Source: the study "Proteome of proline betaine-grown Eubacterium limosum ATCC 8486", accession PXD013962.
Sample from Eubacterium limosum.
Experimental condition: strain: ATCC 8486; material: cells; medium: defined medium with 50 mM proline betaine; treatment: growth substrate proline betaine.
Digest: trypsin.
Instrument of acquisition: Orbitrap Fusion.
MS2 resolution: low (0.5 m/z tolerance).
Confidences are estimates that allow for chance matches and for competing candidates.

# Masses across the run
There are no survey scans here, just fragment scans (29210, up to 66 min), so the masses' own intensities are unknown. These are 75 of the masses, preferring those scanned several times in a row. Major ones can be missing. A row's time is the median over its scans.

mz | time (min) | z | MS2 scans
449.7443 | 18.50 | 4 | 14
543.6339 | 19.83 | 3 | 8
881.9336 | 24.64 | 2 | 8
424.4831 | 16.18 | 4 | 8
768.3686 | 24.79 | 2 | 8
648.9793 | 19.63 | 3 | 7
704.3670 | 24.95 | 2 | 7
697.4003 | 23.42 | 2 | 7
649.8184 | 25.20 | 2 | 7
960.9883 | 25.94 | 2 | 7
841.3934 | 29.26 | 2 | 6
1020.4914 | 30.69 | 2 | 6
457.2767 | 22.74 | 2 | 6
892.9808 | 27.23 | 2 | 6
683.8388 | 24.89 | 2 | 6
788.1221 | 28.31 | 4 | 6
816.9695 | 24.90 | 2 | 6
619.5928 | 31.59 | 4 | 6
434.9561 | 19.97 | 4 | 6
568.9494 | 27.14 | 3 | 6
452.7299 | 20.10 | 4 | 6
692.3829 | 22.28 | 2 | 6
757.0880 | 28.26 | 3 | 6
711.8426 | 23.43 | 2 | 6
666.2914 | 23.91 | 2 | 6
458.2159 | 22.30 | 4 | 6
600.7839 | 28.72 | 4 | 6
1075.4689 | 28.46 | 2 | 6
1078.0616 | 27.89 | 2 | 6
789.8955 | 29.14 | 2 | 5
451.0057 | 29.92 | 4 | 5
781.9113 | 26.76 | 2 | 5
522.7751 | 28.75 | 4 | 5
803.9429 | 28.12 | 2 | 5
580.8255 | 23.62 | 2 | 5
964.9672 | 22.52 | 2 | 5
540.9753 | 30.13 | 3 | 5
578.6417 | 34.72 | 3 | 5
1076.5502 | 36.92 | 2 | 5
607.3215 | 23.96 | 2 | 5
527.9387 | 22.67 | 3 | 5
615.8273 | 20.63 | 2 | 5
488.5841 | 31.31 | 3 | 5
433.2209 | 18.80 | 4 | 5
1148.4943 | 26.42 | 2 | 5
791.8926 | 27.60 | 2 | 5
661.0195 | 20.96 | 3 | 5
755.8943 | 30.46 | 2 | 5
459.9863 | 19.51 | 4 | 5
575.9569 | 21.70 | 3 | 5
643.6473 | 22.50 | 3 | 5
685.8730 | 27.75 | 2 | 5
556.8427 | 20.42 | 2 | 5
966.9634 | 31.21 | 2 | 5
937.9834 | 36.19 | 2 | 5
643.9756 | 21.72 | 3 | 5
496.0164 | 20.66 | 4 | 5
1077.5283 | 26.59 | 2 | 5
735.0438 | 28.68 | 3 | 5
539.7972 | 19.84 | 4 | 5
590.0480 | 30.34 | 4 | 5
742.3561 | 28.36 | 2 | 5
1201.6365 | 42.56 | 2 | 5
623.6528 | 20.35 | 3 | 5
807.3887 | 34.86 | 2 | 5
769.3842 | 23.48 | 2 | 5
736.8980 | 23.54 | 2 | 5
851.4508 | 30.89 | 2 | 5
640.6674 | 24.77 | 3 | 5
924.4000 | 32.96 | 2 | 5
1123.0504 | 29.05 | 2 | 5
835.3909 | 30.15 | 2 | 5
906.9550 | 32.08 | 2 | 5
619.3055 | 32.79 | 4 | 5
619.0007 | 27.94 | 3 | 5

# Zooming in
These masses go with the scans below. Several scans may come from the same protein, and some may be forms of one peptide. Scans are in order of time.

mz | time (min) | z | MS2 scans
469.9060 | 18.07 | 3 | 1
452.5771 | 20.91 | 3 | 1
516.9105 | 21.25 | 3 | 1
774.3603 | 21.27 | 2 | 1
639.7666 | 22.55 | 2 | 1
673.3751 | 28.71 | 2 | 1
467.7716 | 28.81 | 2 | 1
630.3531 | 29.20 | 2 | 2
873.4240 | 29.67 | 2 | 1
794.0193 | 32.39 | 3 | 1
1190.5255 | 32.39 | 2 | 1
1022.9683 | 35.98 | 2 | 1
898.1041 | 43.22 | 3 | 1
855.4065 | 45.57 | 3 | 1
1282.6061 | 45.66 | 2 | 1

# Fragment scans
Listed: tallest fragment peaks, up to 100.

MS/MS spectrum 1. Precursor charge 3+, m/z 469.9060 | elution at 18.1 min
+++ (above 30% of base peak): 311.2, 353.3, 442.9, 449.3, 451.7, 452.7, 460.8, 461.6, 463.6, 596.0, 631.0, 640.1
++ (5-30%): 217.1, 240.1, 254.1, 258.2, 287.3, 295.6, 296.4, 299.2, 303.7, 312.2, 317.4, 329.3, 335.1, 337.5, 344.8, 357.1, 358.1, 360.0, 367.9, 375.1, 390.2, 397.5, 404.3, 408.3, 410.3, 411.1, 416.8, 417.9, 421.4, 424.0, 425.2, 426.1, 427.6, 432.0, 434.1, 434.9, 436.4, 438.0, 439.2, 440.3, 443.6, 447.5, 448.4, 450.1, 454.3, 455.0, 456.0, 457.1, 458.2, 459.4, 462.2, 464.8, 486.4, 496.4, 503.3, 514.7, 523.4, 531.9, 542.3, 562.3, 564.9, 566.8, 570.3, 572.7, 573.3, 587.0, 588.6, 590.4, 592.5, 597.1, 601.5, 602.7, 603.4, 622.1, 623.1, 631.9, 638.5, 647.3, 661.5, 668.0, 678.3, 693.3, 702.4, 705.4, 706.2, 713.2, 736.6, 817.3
First choice: no peptide assigned

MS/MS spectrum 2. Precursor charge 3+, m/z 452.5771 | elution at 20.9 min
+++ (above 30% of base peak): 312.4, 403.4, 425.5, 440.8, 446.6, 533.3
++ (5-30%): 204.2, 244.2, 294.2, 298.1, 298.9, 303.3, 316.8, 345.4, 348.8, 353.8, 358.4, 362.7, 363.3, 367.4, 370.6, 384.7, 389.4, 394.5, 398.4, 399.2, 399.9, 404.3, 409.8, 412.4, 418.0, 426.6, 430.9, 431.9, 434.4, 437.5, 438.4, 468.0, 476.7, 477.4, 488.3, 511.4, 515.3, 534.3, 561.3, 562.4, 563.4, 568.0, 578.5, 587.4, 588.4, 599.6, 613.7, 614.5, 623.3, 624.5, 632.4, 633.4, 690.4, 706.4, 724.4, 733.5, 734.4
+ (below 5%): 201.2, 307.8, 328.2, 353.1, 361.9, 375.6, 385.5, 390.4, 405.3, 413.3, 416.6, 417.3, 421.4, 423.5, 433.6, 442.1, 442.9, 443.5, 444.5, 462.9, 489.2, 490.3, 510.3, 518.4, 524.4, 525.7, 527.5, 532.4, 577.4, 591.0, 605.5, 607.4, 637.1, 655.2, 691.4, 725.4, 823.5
First choice: GTDHIVTVETVGK
Est. probability: 99%
Fragment ions: precursor-H2O+++ at 446.6; y5 at 533.3; b6++ at 312.4; b8-H2O++ at 403.4; y7++ at 367.4; b8++ at 412.4; y7 at 733.5; y4 at 404.3; y3 or b6-H2O++ at 303.3; b6 at 623.3; y6 at 632.4; y6++ at 316.8; y11++ at 599.6; b7-H2O++ at 353.8; y5 13C at 534.3; b7++ at 362.7; b7 at 724.4; y7 13C at 734.4; b11-H2O++ at 568.0; b6 13C at 624.5; y6 13C at 633.4; y2 at 204.2; b7 13C at 725.4; b8 at 823.5; y4 13C at 405.3; b5 at 524.4

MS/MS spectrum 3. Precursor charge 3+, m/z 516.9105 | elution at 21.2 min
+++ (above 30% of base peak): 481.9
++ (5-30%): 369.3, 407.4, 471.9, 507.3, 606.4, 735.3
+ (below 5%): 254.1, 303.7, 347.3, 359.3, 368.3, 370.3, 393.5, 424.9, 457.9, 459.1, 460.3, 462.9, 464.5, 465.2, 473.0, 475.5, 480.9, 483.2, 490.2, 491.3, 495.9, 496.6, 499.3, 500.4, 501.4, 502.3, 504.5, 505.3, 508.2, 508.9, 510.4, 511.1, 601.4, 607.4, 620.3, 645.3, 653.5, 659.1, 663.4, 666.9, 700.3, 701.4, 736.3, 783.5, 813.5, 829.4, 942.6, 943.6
First choice: LRDDEAIEVC[Carbamidomethyl]DGR at M+1
Est. probability: 99%
Fragment ions: y4 at 507.3; b8++ at 471.9; b7++ at 407.4; y5 at 606.4; y6 at 735.3; y5++ at 303.7; b6 at 700.3; y4 13C at 508.2; b7 at 813.5; b8 at 942.6; y6 13C at 736.3; b6 13C at 701.4; y5 13C at 607.4; b8 13C at 943.6

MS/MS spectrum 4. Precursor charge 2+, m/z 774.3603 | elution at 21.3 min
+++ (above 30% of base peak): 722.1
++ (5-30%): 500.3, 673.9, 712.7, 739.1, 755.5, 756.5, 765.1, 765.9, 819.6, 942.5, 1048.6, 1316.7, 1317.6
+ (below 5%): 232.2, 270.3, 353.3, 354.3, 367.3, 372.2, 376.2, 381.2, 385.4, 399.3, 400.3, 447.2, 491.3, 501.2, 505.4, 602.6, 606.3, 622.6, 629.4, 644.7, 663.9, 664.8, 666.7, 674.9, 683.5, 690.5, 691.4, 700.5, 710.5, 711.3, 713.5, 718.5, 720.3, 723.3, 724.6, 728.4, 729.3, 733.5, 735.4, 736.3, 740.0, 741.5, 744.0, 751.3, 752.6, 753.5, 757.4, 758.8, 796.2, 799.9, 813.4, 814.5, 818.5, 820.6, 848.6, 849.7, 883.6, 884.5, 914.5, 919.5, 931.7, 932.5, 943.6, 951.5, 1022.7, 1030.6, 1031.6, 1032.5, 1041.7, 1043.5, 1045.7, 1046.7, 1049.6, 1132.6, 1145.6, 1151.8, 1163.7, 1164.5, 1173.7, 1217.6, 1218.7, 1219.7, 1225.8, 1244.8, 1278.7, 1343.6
First choice: LRDDEAIEVC[Carbamidomethyl]DGR
Est. probability: 99%
Fragment ions: precursor-H2O++ at 765.1; b11 at 1316.7; y9 at 1048.6; b4 at 500.3; b11 13C at 1317.6; b8 at 942.5; y5 at 606.3; y8 at 919.5; b5 at 629.4; y2 at 232.2; y9 13C at 1049.6; b3 at 385.4; y6 at 735.4; y10 at 1163.7; b8 13C at 943.6; y9-H2O at 1030.6; b4 13C at 501.2; y10 13C at 1164.5; y9-H2O 13C at 1031.6

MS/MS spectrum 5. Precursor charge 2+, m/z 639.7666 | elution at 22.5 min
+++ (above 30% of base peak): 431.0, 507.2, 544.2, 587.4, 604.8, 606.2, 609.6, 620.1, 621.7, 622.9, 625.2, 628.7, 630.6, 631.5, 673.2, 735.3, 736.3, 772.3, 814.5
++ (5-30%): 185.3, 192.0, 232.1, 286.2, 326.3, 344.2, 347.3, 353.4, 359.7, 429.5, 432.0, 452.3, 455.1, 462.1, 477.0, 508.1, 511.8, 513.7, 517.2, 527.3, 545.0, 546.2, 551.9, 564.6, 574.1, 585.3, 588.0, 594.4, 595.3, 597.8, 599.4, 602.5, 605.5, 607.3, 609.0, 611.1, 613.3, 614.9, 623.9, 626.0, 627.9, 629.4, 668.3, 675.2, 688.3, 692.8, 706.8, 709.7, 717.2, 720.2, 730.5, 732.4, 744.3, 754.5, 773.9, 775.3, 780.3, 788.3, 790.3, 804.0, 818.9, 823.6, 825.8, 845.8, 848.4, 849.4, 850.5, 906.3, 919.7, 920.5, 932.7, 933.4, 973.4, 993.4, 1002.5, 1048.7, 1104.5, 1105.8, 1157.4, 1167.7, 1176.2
Compared with scan 4, the neutral mass is about 269.19 Da lighter. Shared peaks include that scan's y2, y5 and y6. Moved by the same mass: that scan's b8 to 673.2 (b6 here).
First choice: DDEAIEVC[Carbamidomethyl]DGR
Est. probability: 99%
Fragment ions: y6 at 735.3; y4 at 507.2; y6 13C at 736.3; b7 at 772.3; precursor-H2O++ at 630.6; b4 at 431.0; y5 at 606.2; b5 at 544.2; b6 at 673.2; y4 13C at 508.1; y5 13C at 607.3; b4 13C at 432.0; a7 at 744.3; y7 at 848.4; y2 at 232.1; b10 at 1104.5; y7 13C at 849.4

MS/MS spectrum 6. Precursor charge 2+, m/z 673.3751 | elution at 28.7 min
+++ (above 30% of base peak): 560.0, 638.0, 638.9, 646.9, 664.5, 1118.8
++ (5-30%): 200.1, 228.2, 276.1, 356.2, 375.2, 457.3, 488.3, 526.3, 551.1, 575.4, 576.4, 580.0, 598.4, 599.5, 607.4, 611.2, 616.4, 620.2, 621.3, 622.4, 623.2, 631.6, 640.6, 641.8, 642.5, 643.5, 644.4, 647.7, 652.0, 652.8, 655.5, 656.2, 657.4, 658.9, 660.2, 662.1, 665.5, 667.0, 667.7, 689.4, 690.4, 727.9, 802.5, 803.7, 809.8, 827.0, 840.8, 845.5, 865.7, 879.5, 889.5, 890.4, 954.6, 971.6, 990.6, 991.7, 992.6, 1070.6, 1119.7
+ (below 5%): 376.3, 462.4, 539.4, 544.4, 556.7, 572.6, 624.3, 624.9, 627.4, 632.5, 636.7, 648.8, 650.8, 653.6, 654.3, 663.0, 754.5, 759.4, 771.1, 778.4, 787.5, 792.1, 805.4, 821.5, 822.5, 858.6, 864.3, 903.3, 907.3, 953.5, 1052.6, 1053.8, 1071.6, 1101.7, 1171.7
First choice: NIQTSINSLVTR
Est. probability: 99%
Fragment ions: precursor-H2O++ at 664.5; y10++ at 560.0; y10 at 1118.8; y9 at 990.6; y6 at 689.4; y8 at 889.5; b6 at 657.4; y3 at 375.2; y9 13C at 991.7; y7 at 802.5; b10 at 1070.6; y10 13C at 1119.7; y2 at 276.1; b3 at 356.2; b4 at 457.3; y5 at 575.4; b5-H2O at 526.3; b9 at 971.6; y8 13C at 890.4; y6 13C at 690.4; y11++ at 616.4; a2 at 200.1; y4 at 488.3; b2 at 228.2; b9-NH3 at 954.6; b9-H2O at 953.5; b10-H2O at 1052.6; b5 at 544.4; b10 13C at 1071.6; y3 13C at 376.3; b11 at 1171.7; y10-NH3 at 1101.7; b7-NH3 at 754.5; b8 at 858.6

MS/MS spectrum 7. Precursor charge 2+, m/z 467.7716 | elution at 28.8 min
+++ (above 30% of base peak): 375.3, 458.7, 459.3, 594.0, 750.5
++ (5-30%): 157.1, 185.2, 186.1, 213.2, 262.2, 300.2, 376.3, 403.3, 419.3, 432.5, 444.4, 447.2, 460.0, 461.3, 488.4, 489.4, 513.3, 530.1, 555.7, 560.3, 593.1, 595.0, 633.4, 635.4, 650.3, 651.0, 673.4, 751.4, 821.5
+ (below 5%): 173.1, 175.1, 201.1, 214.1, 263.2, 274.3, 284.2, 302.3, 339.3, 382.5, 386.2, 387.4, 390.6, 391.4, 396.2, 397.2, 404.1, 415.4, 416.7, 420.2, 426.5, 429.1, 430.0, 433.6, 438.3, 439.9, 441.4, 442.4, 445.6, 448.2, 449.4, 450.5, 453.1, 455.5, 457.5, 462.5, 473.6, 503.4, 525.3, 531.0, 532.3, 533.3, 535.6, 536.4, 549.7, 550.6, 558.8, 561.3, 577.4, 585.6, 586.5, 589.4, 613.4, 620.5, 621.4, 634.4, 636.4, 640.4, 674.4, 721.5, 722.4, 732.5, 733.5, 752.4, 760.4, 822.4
First choice: LADFILSR
Est. probability: 99%
Fragment ions: precursor-H2O++ at 458.7; y6 at 750.5; y3 at 375.3; b2 at 185.2; y6 13C at 751.4; y4 at 488.4; b5 at 560.3; b4 at 447.2; y2 at 262.2; y5 at 635.4; b3 at 300.2; b6 at 673.4; y3 13C at 376.3; y7 at 821.5; y4 13C at 489.4; b5 13C at 561.3; y5 13C at 636.4; b6 13C at 674.4; b4 13C at 448.2; y1 at 175.1; y7 13C at 822.4; b7 at 760.4

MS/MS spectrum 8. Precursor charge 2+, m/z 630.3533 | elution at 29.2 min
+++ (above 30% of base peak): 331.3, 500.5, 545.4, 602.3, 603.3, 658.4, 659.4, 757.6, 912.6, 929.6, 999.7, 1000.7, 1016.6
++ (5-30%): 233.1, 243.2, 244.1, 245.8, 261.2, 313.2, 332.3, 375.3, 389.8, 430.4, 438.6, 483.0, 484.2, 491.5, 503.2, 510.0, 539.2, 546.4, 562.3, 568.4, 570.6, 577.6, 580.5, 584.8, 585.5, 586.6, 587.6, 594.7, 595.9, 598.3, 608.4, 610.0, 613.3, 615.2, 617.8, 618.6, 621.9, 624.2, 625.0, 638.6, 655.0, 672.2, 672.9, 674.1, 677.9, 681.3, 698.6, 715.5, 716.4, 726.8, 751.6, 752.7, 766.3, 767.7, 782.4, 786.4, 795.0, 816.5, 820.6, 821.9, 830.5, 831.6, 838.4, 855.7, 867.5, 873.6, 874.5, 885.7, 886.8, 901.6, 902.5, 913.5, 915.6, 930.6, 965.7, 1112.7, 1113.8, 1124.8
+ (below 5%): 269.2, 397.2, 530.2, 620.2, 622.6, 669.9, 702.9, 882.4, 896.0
First choice: FLNQVLDVSPK
Est. probability: 99%
Fragment ions: y3 at 331.3; y6 at 658.4; b8 at 929.6; y9++ at 500.5; y5 at 545.4; y9 at 999.7; y7 at 757.6; b5 at 602.3; y6 13C at 659.4; b8-NH3 at 912.6; b9 at 1016.6; b2-H2O at 243.2; b8 13C at 930.6; y4 at 430.4; b7 at 830.5; b2 at 261.2; a2 at 233.1; y5 13C at 546.4; y10 at 1112.7; b8-NH3 13C at 913.5; y3-H2O at 313.2; b6 at 715.5; b5-NH3 at 585.5; b4 at 503.2; b3 at 375.3; y10 13C at 1113.8

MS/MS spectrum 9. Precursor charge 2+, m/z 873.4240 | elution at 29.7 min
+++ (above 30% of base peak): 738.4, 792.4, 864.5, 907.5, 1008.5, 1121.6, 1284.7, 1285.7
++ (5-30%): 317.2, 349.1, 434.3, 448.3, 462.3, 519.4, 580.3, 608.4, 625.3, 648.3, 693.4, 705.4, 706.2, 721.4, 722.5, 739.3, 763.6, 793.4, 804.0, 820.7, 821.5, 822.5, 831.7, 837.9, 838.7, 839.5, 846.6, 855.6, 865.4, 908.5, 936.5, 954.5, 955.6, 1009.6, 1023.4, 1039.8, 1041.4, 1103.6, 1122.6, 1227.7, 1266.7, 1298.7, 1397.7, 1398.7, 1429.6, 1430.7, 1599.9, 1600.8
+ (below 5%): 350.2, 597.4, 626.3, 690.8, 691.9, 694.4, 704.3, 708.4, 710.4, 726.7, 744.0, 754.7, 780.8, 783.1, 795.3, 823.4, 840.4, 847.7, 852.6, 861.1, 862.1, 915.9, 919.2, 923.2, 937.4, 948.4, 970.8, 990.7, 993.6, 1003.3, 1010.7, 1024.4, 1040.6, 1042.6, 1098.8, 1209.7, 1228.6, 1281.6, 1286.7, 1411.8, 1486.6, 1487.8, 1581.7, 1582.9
First choice: YGQIYLTDSGEAMGIK
Est. probability: 99%
Fragment ions: y10 at 1008.5; y12 at 1284.7; y11 at 1121.6; y9 at 907.5; y8 at 792.4; y12 13C at 1285.7; precursor-H2O++ at 864.5; b6 at 738.4; y10 13C at 1009.6; y11 13C at 1122.6; b5 at 625.3; b3 at 349.1; b4 at 462.3; y7 at 705.4; y13 at 1397.7; b6-NH3 at 721.4; b8 at 954.5; b13 at 1429.6; b7 at 839.5; a4 at 434.3; b15 at 1599.9; b5-NH3 at 608.4; y5 at 519.4; y13 13C at 1398.7; y9 13C at 908.5; y3 at 317.2; y14++ at 763.6; b15 13C at 1600.8; b13 13C at 1430.7; y12-H2O at 1266.7; b12 at 1298.7; b9 at 1041.4; y8 13C at 793.4; b8 13C at 955.6; b6 13C at 739.3; b11 at 1227.7; y6 at 648.3; y4 at 448.3; y7 13C at 706.2; y11-H2O at 1103.6; b6-NH3 13C at 722.5; b8-H2O at 936.5; a5 at 597.4; b5 13C at 626.3; b14 at 1486.6; a6 at 710.4; b9 13C at 1042.6; b7 13C at 840.4; b13-H2O at 1411.8; b15-H2O at 1581.7; b11 13C at 1228.6; b14 13C at 1487.8; b12-NH3 at 1281.6; b3 13C at 350.2

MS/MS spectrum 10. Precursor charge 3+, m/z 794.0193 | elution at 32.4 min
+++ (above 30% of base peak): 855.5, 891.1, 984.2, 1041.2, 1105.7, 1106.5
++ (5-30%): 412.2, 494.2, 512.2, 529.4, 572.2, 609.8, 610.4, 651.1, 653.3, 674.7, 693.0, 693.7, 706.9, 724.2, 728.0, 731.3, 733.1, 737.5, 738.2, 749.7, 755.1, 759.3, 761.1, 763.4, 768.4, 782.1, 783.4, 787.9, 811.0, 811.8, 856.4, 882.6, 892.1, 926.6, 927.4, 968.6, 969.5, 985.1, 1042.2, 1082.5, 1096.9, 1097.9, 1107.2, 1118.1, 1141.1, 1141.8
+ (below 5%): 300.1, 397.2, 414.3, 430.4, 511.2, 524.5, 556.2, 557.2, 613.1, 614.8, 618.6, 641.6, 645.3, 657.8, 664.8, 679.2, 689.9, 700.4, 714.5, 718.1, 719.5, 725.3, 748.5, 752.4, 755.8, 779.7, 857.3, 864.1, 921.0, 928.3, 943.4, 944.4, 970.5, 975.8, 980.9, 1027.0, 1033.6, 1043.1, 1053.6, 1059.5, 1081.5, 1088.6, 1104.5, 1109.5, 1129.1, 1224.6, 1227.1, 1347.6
First choice: VAENDAC[Carbamidomethyl]C[Carbamidomethyl]IEHIISDETFEK
Est. probability: 99%
Fragment ions: y18++ at 1105.7; y14++ at 891.1; y17++ at 1041.2; y7 at 855.5; y16++ at 984.2; y13++ at 811.0; b12++ at 706.9; y15++ at 926.6; y19+++ at 761.1; y18+++ at 737.5; y8 at 968.6; y19++ at 1141.1; y7 13C at 856.4; b5 at 529.4; y10++ at 609.8; y11++ at 674.7; y6 at 768.4; y5 at 653.3; b13++ at 763.4; b5-H2O at 511.2; y9 at 1081.5; y11 at 1347.6; b4 at 414.3; b3 at 300.1; b4-NH3 at 397.2

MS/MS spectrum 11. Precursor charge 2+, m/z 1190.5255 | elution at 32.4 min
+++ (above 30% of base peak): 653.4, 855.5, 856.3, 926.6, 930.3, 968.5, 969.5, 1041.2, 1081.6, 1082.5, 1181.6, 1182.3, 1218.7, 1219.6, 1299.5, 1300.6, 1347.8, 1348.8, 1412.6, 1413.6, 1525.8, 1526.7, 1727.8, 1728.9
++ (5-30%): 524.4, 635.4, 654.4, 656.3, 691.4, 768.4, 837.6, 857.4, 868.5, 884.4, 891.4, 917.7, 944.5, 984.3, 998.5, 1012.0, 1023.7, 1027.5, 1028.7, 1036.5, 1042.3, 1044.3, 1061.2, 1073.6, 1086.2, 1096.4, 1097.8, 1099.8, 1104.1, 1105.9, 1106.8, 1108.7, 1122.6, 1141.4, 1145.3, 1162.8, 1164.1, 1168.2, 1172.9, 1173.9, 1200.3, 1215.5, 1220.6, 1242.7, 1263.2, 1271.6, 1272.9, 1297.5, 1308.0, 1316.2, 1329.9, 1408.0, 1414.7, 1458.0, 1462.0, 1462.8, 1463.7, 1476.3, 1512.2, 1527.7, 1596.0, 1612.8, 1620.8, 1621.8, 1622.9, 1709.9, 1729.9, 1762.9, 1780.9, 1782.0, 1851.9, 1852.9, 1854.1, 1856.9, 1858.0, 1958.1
Same neutral mass as scan 10, at another charge and at about the same time. Shared peaks include that scan's y5, y6, y7, y8, y9, y11, y15++ and y17++.
First choice: VAENDAC[Carbamidomethyl]C[Carbamidomethyl]IEHIISDETFEK
Est. probability: 99%
Fragment ions: b12 at 1412.6; y7 at 855.5; b13 at 1525.8; y15++ at 926.6; y8 at 968.5; y5 at 653.4; b15 at 1727.8; y17++ at 1041.2; b13 13C at 1526.7; y11 at 1347.8; y9 at 1081.6; y8 13C at 969.5; b12 13C at 1413.6; b11 at 1299.5; b15 13C at 1728.9; y7 13C at 856.3; y10 at 1218.7; precursor-H2O++ at 1181.6; b11 13C at 1300.6; y11 13C at 1348.8; y15 13C at 1852.9; b16 at 1856.9; y14 at 1780.9; y15 at 1851.9; y5 13C at 654.4; y4 at 524.4; y13 at 1620.8; y6 at 768.4; y5-H2O at 635.4; a11 at 1271.6; b14 at 1612.8; y13 13C at 1621.8; b16 13C at 1858.0

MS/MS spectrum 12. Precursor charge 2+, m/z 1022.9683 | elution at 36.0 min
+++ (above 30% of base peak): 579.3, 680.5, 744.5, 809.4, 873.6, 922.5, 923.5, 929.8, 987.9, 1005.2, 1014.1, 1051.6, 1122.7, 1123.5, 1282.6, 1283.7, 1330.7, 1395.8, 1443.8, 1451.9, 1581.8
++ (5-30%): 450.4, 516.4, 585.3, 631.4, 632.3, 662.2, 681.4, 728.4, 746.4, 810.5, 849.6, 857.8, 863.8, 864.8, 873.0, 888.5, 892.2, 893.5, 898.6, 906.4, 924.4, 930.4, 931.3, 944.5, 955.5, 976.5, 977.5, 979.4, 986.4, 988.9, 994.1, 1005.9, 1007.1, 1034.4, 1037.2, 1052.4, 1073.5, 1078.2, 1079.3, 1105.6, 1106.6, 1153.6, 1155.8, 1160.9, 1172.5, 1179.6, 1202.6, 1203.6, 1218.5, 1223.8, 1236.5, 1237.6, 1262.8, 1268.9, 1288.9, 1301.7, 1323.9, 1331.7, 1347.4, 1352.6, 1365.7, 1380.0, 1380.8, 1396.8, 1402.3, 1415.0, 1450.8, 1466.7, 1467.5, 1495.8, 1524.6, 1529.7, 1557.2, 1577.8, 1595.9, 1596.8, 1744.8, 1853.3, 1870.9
First choice: SVNYGELC[Carbamidomethyl]AEIETEFQR
Est. probability: 99%
Fragment ions: y6 at 809.4; precursor-H2O++ at 1014.1; y10 at 1282.6; y11 at 1395.8; y7 at 922.5; y13 at 1581.8; y8 at 1051.6; y10 13C at 1283.7; y15++ at 929.8; y9 at 1122.7; y5 at 680.5; y4 at 579.3; b16 at 1870.9; y3 at 450.4; y8 13C at 1052.4; b14 at 1595.9; b8-NH3 at 906.4; b10-H2O or y9-NH3 at 1105.6; y6 13C at 810.5; b14 13C at 1596.8; y14++ at 873.0; b9-NH3 at 977.5; y11 13C at 1396.8; b13 at 1466.7; b9-H2O at 976.5; b12 at 1365.7; b13 13C at 1467.5; b11 at 1236.5; b14-H2O at 1577.8; b7-NH3 at 746.4; y14 at 1744.8

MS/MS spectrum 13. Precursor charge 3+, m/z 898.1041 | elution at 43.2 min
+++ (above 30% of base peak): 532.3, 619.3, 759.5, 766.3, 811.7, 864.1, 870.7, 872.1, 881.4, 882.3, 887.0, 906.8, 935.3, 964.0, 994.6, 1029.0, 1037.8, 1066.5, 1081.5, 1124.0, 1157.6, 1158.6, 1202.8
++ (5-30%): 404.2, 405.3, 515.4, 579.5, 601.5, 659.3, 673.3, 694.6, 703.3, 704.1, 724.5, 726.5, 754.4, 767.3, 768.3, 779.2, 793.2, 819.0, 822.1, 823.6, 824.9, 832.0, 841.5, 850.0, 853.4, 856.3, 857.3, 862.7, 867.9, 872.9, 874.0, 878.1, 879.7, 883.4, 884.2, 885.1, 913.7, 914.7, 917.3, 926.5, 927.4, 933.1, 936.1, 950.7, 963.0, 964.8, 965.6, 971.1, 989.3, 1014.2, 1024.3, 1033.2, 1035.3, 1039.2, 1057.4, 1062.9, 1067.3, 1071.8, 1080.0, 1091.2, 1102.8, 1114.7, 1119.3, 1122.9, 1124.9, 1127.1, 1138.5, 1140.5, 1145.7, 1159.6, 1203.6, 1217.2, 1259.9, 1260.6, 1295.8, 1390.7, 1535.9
First choice: KLTESIEDYIETIYLDFSQDNR
Est. probability: 90%
Fragment ions: b13-H2O++ at 759.5; y9 at 1157.6; y7 at 881.4; b17++ at 1037.8; b18++ at 1081.5; y5 at 619.3; b16++ at 964.0; y6 at 766.3; b20++ at 1202.8; y8 at 994.6; b15++ at 906.8; y4 at 532.3; y7 13C at 882.3; y9 13C at 1158.6; b21++ at 1259.9; b14++ at 850.0; y9++ at 579.5; y9-NH3 at 1140.5; y6 13C at 767.3; b13 at 1535.9; y3 at 404.2

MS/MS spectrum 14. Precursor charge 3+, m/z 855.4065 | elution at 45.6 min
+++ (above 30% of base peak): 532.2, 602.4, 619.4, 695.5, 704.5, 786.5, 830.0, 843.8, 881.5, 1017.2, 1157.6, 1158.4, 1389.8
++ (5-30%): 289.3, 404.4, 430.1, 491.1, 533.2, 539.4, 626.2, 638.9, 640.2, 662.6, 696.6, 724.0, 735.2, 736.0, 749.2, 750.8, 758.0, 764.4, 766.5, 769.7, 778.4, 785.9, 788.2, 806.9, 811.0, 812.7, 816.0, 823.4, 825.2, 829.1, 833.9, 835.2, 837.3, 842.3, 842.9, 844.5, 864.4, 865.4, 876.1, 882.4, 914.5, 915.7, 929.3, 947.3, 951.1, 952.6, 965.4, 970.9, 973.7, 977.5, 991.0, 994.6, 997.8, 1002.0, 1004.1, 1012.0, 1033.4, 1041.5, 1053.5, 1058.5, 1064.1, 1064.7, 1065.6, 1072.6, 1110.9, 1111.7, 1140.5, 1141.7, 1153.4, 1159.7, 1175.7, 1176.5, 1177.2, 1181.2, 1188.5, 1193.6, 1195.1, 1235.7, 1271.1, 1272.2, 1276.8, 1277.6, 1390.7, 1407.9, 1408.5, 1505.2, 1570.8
Compared with scan 13, this peptide measures about 128.09 Da lighter. Recurring here: scan 13's y3, y4, y5, y6, y7, y8 and y9. Shifted by that mass, divided by the ion's charge: that scan's b13 to 1407.9 (b12 here), b14++ to 785.9 (b13++ here), b17++ to 973.7 (b16++ here), b18++ to 1017.2 (b17++ here).
First choice: LTESIEDYIETIYLDFSQDNR
Est. probability: 99%
Fragment ions: b12-H2O++ at 695.5; y9 at 1157.6; y5 at 619.4; b17++ at 1017.2; y7 at 881.5; b12++ at 704.5; b12-H2O at 1389.8; y4 at 532.2; y9 13C at 1158.4; b12 at 1407.9; y8 at 994.6; b16++ at 973.7; y7 13C at 882.4; b13++ at 785.9; y3 at 404.4; b12-H2O 13C at 1390.7; b13 at 1570.8; y19++ or b10-H2O at 1175.7; y2 at 289.3; y6 at 766.5; b10 at 1193.6; y8-NH3 at 977.5; b9 at 1064.7; y4 13C at 533.2

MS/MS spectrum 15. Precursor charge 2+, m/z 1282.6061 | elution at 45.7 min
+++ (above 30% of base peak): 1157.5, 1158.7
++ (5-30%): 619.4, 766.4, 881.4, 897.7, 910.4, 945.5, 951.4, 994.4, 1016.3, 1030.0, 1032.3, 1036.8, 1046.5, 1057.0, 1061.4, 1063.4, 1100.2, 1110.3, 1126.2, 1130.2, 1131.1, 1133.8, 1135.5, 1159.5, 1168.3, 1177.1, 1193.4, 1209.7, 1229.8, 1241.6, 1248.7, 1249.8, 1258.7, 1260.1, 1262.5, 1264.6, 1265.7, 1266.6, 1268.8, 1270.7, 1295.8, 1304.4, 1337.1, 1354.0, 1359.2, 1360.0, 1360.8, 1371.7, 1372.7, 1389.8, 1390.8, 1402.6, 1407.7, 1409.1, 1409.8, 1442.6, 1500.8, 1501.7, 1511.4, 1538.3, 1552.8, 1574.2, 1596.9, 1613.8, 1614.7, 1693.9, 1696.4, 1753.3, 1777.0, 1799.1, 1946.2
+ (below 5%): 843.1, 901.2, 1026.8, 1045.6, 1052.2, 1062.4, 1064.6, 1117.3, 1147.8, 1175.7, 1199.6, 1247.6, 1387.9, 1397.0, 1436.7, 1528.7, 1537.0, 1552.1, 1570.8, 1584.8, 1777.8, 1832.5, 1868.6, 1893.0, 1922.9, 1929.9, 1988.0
Same neutral mass as scan 14, at another charge and at about the same time. The peaks in common include scan 14's b10, b12, b13, y5, y6, y7, y8 and y9.
First choice: LTESIEDYIETIYLDFSQDNR
Est. probability: 99%
Fragment ions: y9 at 1157.5; y9 13C at 1158.7; b12-H2O at 1389.8; y8 at 994.4; y12 at 1500.8; y11 at 1371.7; b12 at 1407.7; y13 at 1613.8; y7 at 881.4; y12 13C at 1501.7; y6 at 766.4; b9-H2O at 1046.5; b13-H2O at 1552.8; y10 at 1270.7; b10 at 1193.4; y5 at 619.4; y11 13C at 1372.7; b8 at 951.4; y14 at 1777.0; y13 13C at 1614.7; b12-H2O 13C at 1390.8; b13 at 1570.8; b9 at 1064.6; y14 13C at 1777.8

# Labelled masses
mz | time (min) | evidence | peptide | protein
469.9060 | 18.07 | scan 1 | no label | -
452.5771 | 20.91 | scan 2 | GTDHIVTVETVGK | Ribosomal RNA small subunit methyltransferase E (A0AAC9QUN2)
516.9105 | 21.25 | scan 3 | LRDDEAIEVC[Carbamidomethyl]DGR at M+1 | Ribosomal RNA small subunit methyltransferase E (A0AAC9QUN2)
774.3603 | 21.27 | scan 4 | LRDDEAIEVC[Carbamidomethyl]DGR | Ribosomal RNA small subunit methyltransferase E (A0AAC9QUN2)
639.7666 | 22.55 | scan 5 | DDEAIEVC[Carbamidomethyl]DGR | Ribosomal RNA small subunit methyltransferase E (A0AAC9QUN2)
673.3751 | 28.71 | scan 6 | NIQTSINSLVTR | Bifunctional folate synthesis protein (A0AAC9W388)
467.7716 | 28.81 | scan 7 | LADFILSR | Bifunctional folate synthesis protein (A0AAC9W388)
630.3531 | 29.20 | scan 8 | FLNQVLDVSPK | Metal-dependent transcriptional regulator (A0ABT5UIU7)
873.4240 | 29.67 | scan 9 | YGQIYLTDSGEAMGIK | Metal-dependent transcriptional regulator (A0ABT5UIU7)
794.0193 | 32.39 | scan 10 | VAENDAC[Carbamidomethyl]C[Carbamidomethyl]IEHIISDETFEK | Metal-dependent transcriptional regulator (A0ABT5UIU7)
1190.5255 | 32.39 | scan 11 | VAENDAC[Carbamidomethyl]C[Carbamidomethyl]IEHIISDETFEK | Metal-dependent transcriptional regulator (A0ABT5UIU7)
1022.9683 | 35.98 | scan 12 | SVNYGELC[Carbamidomethyl]AEIETEFQR | Bifunctional folate synthesis protein (A0AAC9W388)
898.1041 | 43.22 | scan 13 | KLTESIEDYIETIYLDFSQDNR | Metal-dependent transcriptional regulator (A0ABT5UIU7)
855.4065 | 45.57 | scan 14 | LTESIEDYIETIYLDFSQDNR | Metal-dependent transcriptional regulator (A0ABT5UIU7)
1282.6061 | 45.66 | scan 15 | LTESIEDYIETIYLDFSQDNR | Metal-dependent transcriptional regulator (A0ABT5UIU7)

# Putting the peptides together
- Scans 2, 3, 4 and 5: 3 peptides of Ribosomal RNA small subunit methyltransferase E (B2M23_12240, A0AAC9QUN2). These scans cover residues 32-57 of its 245 residues.
- Scans 6, 7 and 12: 3 peptides of Bifunctional folate synthesis protein (B2M23_09820, A0AAC9W388). These scans cover residues 50-66, 79-86 and 136-147 of its 274 residues.
- Scans 8, 9, 10, 11, 13, 14 and 15: 5 peptides of Metal-dependent transcriptional regulator (PTZ04_00940, A0ABT5UIU7). These scans cover residues 6-27, 63-78 and 89-119 of its 128 residues.